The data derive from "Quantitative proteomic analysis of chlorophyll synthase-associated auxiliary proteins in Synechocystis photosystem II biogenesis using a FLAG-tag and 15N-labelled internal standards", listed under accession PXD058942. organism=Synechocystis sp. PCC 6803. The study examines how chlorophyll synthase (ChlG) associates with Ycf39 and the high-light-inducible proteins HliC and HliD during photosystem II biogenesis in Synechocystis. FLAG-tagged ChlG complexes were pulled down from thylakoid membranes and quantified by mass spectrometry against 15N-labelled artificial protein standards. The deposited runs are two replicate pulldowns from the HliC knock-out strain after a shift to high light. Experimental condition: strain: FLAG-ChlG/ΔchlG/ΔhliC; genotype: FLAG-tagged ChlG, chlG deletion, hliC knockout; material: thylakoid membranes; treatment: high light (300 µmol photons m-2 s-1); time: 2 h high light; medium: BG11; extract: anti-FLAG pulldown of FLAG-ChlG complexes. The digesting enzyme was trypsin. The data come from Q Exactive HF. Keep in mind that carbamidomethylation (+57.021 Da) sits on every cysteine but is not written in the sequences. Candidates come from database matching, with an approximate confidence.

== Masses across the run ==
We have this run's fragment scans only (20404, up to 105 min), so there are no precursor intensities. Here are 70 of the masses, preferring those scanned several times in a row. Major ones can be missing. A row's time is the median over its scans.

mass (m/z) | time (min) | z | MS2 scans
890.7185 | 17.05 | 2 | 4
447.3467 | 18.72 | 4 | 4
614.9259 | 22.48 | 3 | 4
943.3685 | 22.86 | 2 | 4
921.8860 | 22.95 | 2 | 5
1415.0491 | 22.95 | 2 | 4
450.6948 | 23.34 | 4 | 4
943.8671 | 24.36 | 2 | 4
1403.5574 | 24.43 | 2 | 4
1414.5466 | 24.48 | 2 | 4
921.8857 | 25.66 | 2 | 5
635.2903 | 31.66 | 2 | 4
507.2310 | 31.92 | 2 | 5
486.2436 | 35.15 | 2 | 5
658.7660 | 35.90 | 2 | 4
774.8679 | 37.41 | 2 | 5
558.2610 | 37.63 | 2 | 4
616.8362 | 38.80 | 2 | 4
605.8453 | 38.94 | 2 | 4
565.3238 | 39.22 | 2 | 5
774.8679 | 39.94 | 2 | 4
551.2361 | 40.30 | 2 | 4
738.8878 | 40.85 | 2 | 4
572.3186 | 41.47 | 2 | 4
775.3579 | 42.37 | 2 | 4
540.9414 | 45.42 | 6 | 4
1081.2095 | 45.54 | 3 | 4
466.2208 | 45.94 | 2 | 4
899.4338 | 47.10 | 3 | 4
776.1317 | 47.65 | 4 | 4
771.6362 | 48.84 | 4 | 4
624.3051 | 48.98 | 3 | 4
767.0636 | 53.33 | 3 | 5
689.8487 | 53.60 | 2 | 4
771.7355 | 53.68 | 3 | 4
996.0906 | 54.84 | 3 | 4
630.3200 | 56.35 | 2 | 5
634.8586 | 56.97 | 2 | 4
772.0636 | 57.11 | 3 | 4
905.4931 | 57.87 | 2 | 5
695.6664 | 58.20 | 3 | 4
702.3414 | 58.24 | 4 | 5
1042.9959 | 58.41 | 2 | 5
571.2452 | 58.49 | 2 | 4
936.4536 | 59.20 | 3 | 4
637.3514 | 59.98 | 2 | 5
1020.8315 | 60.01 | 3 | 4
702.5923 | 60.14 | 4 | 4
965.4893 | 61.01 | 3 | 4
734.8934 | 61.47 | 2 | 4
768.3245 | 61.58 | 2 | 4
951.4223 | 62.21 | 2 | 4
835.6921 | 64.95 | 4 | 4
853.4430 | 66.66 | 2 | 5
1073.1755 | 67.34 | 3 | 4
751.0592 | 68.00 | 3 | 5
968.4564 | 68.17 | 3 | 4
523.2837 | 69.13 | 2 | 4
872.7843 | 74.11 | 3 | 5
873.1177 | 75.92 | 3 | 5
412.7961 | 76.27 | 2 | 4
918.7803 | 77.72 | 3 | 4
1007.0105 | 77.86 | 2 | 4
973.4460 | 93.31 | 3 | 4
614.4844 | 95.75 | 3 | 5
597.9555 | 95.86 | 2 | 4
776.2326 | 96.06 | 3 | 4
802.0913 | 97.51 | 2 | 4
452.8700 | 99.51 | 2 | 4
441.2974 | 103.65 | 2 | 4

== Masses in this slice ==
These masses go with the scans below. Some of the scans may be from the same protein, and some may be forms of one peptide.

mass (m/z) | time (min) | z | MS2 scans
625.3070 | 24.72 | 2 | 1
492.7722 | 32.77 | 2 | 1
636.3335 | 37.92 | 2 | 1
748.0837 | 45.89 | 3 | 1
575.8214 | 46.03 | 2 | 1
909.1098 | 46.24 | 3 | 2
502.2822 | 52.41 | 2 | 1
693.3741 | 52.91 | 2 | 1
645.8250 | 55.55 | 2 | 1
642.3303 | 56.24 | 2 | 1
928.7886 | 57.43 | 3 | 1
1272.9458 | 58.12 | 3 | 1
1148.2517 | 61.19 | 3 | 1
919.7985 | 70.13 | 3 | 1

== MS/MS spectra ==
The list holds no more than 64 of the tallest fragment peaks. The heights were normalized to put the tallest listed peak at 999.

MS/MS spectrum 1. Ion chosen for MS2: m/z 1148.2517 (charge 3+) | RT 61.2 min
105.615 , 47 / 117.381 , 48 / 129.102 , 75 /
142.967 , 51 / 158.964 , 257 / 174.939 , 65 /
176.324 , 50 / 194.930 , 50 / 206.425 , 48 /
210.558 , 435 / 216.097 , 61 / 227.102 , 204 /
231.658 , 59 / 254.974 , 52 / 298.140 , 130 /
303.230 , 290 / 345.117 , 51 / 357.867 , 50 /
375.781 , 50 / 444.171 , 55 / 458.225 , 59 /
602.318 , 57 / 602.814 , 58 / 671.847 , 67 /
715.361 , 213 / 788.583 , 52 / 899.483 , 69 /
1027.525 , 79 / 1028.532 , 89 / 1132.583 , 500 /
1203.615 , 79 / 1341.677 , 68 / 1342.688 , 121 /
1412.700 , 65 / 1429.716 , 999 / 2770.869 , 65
Suggested sequence: KTPETDLLETNVAAADDLIPEAPANTTLDTTAK via the M+3 peak [low, 60%]
From: Sll0518 protein (sll0518, Q55466), if the peptide is right
Annotation: 1429.72 -> y14; 1132.58 -> y11; 715.36 -> y14++; 227.10 -> internal-PE; 298.14 -> internal-PEA; 1342.69 -> b12 isotope; 1028.53 -> b9 isotope; 1027.53 -> b9; 1203.62 -> y12; 129.10 -> y1-H2O; 1341.68 -> b12; 1412.70 -> b13; 216.10 -> internal-TN; 458.23 -> internal-LETN; 602.81 -> y12++ isotope; 602.32 -> y12++

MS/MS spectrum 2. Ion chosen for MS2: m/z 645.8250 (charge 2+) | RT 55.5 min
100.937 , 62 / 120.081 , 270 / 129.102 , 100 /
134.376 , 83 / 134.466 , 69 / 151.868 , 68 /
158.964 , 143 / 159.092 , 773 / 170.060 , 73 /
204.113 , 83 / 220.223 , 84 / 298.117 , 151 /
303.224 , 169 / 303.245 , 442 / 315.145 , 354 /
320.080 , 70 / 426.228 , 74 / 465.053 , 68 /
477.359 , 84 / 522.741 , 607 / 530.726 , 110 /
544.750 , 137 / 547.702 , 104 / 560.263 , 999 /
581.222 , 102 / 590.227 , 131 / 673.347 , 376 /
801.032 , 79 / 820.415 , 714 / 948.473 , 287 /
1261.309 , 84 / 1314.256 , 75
Suggested sequence: GVWQFIPQCR [fairly high, 90%]
From: Sll0518 protein (sll0518, Q55466)
Annotation: 560.26 -> y4; 159.09 -> imm W; 820.42 -> y6; 673.35 -> y5; 315.15 -> internal-WQ; 948.47 -> y7; 120.08 -> imm F; 129.10 -> a2

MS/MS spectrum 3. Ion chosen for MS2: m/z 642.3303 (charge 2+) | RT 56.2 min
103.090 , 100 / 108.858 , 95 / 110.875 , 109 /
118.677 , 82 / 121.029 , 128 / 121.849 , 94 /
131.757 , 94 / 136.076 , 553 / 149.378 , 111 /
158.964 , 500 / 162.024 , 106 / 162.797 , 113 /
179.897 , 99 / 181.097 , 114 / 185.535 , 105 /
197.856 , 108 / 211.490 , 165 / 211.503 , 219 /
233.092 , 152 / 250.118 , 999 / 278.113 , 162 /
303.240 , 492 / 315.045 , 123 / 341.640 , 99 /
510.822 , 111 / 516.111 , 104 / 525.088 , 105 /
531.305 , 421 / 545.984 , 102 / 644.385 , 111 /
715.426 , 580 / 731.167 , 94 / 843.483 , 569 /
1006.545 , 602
Suggested sequence: NYYQAIGWLR [high, 99%]
From: Sll0518 protein (sll0518, Q55466)
Annotation: 250.12 -> a2; 1006.55 -> y8; 715.43 -> y6; 843.48 -> y7; 136.08 -> imm Y; 531.31 -> y4; 278.11 -> b2; 644.39 -> y5

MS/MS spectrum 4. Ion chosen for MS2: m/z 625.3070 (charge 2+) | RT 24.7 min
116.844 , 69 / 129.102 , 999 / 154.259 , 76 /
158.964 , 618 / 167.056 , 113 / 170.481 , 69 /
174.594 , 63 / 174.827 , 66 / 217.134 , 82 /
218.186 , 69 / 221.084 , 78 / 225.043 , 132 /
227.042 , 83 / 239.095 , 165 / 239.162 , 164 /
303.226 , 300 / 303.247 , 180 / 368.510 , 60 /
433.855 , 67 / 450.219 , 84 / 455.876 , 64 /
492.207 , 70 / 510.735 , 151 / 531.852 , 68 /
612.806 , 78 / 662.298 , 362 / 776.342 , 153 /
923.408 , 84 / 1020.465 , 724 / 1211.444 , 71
Suggested sequence: KTPFNPDSSEK [high, 99%]
From: Sll0518 protein (sll0518, Q55466)
Annotation: 129.10 -> y1-H2O; 1020.47 -> y9; 662.30 -> y6; 776.34 -> y7; 510.74 -> y9++; 450.22 -> y4; 923.41 -> y8

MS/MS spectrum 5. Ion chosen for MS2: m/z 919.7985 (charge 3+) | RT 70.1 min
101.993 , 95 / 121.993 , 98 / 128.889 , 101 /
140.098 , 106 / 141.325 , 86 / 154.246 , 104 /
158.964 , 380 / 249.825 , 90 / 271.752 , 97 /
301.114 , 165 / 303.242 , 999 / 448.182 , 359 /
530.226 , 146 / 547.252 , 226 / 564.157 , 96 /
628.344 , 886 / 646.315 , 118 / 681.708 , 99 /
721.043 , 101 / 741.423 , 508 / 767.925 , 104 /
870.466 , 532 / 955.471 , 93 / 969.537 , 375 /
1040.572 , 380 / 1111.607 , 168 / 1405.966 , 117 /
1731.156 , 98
Suggested sequence: DGQFVVPTDENASATLAAVELPENLR via the M+1 peak [fairly high, 90%]
From: Phosphate-binding protein (pstS, Q55199)
Annotation: 628.34 -> y5; 870.47 -> y7; 741.42 -> y6; 1040.57 -> y9; 969.54 -> y8; 448.18 -> b4; 547.25 -> b5; 1111.61 -> y10; 301.11 -> b3; 530.23 -> b5-NH3; 646.32 -> b6

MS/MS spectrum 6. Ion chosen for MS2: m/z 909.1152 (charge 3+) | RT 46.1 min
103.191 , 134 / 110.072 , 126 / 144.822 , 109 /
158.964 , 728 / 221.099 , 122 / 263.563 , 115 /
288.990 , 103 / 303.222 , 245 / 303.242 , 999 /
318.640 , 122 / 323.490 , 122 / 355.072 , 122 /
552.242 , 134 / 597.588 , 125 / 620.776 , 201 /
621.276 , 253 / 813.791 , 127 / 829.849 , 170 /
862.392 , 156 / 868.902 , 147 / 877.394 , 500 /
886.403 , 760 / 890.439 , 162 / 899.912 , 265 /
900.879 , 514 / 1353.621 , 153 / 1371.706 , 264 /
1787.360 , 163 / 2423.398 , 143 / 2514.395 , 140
Suggested sequence: SYENRPNNQHLPLIWSDQPPYR via the M+1 peak [low, 60%]
From: Sll0518 protein (sll0518, Q55466), if the peptide is right
Annotation: 1371.71 -> y11; 621.28 -> b10++ isotope; 620.78 -> b10++; 862.39 -> y7; 1353.62 -> b11; 552.24 -> b9++; 110.07 -> imm H

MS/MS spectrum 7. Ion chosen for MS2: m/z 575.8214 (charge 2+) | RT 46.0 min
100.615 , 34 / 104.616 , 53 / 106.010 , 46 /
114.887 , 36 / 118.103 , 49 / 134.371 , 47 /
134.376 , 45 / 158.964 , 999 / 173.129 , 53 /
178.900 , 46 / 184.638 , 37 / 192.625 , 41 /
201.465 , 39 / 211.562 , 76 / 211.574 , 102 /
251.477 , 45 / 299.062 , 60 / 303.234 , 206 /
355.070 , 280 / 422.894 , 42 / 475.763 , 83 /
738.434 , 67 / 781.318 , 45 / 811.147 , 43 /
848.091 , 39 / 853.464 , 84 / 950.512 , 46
Suggested sequence: ISPDYTITLK [fairly high, 90%]
From: Phosphate-binding protein (pstS, Q55199)
Annotation: 853.46 -> y7; 475.76 -> y8++; 738.43 -> y6; 173.13 -> a2; 950.51 -> y8

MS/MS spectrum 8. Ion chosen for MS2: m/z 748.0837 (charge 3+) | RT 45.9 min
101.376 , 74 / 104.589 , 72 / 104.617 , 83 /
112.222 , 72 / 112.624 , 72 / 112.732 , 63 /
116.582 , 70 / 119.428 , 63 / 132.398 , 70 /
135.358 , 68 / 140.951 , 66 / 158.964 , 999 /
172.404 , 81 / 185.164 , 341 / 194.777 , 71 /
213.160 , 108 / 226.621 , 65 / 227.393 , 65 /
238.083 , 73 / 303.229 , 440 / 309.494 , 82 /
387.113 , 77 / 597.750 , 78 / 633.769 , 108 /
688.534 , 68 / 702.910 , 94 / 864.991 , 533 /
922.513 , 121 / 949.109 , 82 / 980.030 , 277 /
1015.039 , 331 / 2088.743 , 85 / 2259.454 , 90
Suggested sequence: LVADNPDLTLPDRPITVVHR via the M+1 peak [low, 60%]
From: Phosphate-binding protein (pstS, Q55199), if the peptide is right
Annotation: 864.99 -> y15++; 185.16 -> a2; 1015.04 -> y18++; 213.16 -> b2

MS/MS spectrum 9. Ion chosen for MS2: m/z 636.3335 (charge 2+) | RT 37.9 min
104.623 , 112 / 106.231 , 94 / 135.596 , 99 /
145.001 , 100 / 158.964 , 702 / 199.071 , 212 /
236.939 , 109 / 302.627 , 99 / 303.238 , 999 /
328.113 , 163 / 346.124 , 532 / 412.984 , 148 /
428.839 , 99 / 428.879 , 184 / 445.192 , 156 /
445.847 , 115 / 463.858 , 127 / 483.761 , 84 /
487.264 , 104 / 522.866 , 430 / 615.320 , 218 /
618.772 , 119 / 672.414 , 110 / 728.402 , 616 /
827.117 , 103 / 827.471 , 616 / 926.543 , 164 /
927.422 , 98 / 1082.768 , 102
Suggested sequence: DTEVVLQNPTR [high, 99%]
From: Cytochrome f (petA, P26287)
Annotation: 728.40 -> y6; 827.47 -> y7; 346.12 -> b3; 615.32 -> y5; 199.07 -> b2-H2O; 926.54 -> y8; 328.11 -> b3-H2O; 445.19 -> b4; 487.26 -> y4

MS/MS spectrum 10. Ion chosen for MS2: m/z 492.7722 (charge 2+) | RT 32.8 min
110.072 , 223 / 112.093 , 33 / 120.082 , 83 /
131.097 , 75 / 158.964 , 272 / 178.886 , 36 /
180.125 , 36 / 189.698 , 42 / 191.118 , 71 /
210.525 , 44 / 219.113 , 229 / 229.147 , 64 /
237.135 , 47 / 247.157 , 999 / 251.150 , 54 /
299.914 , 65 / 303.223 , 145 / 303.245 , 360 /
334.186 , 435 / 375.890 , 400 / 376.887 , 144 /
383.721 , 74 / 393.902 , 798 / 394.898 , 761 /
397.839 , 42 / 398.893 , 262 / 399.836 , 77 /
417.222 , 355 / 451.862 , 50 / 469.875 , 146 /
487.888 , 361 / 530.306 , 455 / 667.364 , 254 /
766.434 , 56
Suggested sequence: FAVHLGANR [high, 99%]
From: Cytochrome f (petA, P26287)
Annotation: 530.31 -> y5; 334.19 -> y6++; 417.22 -> y4; 667.36 -> y6; 219.11 -> b2; 110.07 -> imm H; 120.08 -> imm F; 383.72 -> y7++; 191.12 -> a2; 766.43 -> y7

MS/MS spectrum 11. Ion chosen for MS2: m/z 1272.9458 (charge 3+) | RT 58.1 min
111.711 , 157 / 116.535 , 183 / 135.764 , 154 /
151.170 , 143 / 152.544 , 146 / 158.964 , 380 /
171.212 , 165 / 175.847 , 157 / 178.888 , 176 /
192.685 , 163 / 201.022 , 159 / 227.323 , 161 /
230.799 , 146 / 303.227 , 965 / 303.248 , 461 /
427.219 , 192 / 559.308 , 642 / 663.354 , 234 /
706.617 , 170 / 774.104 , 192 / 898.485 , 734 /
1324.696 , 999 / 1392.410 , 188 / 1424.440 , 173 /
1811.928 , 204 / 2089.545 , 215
Suggested sequence: QLSSGATSLTEEPSNGSTEAVVESEPSLEPELPVESK via the M+2 peak [low, 45%]; or QLSSGATSLTEEPSN[+0.9840]GSTEAVVESEPSLEPELPVESK via the M+1 peak [very low, 15%]
The 1 Da shift has two readings: isotope or deamidation.
From: Sll0518 protein (sll0518, Q55466), if the peptide is right
Annotation, assuming the first: 1324.70 -> y12; 898.49 -> y8; 559.31 -> y5; 427.22 -> internal-EPSL

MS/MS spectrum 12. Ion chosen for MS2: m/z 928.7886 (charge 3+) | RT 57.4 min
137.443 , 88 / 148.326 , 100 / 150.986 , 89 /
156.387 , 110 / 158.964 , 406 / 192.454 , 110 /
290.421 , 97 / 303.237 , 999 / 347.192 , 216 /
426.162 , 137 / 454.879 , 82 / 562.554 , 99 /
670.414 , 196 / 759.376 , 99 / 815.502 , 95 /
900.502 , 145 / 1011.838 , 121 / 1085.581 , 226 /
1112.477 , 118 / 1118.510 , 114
Suggested sequence: QENALESPENLDLDQGQTEPLLAEK via the M+3 peak [low, 60%]
From: Sll0518 protein (sll0518, Q55466), if the peptide is right
Annotation: 1085.58 -> y10; 347.19 -> y3; 670.41 -> y6; 900.50 -> y8; 426.16 -> b4-NH3; 1112.48 -> b10

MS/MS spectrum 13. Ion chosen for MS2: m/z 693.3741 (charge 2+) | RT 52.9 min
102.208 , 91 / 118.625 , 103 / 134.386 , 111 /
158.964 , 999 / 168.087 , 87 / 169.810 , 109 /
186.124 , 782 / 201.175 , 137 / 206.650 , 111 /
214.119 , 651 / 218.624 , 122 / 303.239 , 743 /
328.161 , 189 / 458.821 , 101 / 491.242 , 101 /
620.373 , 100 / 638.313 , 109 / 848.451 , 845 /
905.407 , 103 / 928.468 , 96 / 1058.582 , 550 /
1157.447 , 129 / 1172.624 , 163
Suggested sequence: NVNPLPIFSQEK [fairly high, 90%]
From: Slr0650 protein (slr0650, Q55730)
Annotation: 848.45 -> y7; 186.12 -> a2; 214.12 -> b2; 1058.58 -> y9; 328.16 -> b3; 1172.62 -> y10; 638.31 -> y5; 491.24 -> y4

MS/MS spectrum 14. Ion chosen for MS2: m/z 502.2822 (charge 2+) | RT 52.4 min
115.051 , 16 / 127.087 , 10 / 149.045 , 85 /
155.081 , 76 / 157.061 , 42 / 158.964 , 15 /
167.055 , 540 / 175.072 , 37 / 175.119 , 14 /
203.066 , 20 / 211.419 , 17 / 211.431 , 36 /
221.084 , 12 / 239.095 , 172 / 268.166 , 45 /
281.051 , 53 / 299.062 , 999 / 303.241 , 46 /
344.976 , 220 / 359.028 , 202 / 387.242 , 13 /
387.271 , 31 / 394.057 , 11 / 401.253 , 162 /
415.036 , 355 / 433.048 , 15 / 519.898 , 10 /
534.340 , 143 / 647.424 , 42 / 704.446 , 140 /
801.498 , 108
Suggested sequence: SDPGIFVLR [high, 99%]
From: Sll0518 protein (sll0518, Q55466)
Annotation: 401.25 -> y7++; 534.34 -> y4; 704.45 -> y6; 801.50 -> y7; 647.42 -> y5; 175.07 -> a2; 387.27 -> y3; 203.07 -> b2; 175.12 -> y1

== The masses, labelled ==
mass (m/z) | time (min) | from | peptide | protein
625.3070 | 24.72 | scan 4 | KTPFNPDSSEK | Sll0518 protein (Q55466)
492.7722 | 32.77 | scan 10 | FAVHLGANR | petA
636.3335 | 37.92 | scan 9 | DTEVVLQNPTR | petA
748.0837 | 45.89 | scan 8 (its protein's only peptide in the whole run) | LVADNPDLTLPDRPITVVHR via the M+1 peak (uncertain) | pstS, if the peptide is right (rests on one peptide)
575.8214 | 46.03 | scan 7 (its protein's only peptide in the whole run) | ISPDYTITLK | pstS (rests on one peptide)
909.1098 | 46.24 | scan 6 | SYENRPNNQHLPLIWSDQPPYR via the M+1 peak (uncertain) | Sll0518 protein (Q55466), if the peptide is right
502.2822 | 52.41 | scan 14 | SDPGIFVLR | Sll0518 protein (Q55466)
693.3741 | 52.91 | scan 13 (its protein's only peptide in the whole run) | NVNPLPIFSQEK | Slr0650 protein (Q55730) (rests on one peptide)
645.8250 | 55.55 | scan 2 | GVWQFIPQCR | Sll0518 protein (Q55466)
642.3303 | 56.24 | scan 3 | NYYQAIGWLR | Sll0518 protein (Q55466)
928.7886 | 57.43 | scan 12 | QENALESPENLDLDQGQTEPLLAEK via the M+3 peak (uncertain) | Sll0518 protein (Q55466), if the peptide is right
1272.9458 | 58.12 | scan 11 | QLSSGATSLTEEPSNGSTEAVVESEPSLEPELPVESK via the M+2 peak (only a guess) | Sll0518 protein (Q55466), if the peptide is right
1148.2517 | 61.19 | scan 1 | KTPETDLLETNVAAADDLIPEAPANTTLDTTAK via the M+3 peak (uncertain) | Sll0518 protein (Q55466), if the peptide is right
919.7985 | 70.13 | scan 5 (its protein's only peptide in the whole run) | DGQFVVPTDENASATLAAVELPENLR via the M+1 peak | pstS (rests on one peptide)

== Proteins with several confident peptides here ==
- Scans 2, 3, 4 and 14: 4 peptides of Sll0518 protein (sll0518, Q55466). These scans cover residues 85-94, 161-179 and 257-267 of its 385 residues. Scans 1, 6, 11 and 12 may belong here too.
- Scans 5 and 7: 2 peptides of Phosphate-binding protein (pstS, Q55199). These scans cover residues 276-301 and 374-383 of its 383 residues. Scan 8 may belong here too.
- Scans 9 and 10: 2 peptides of Cytochrome f (petA, P26287). These scans cover residues 191-199 and 283-293 of its 328 residues.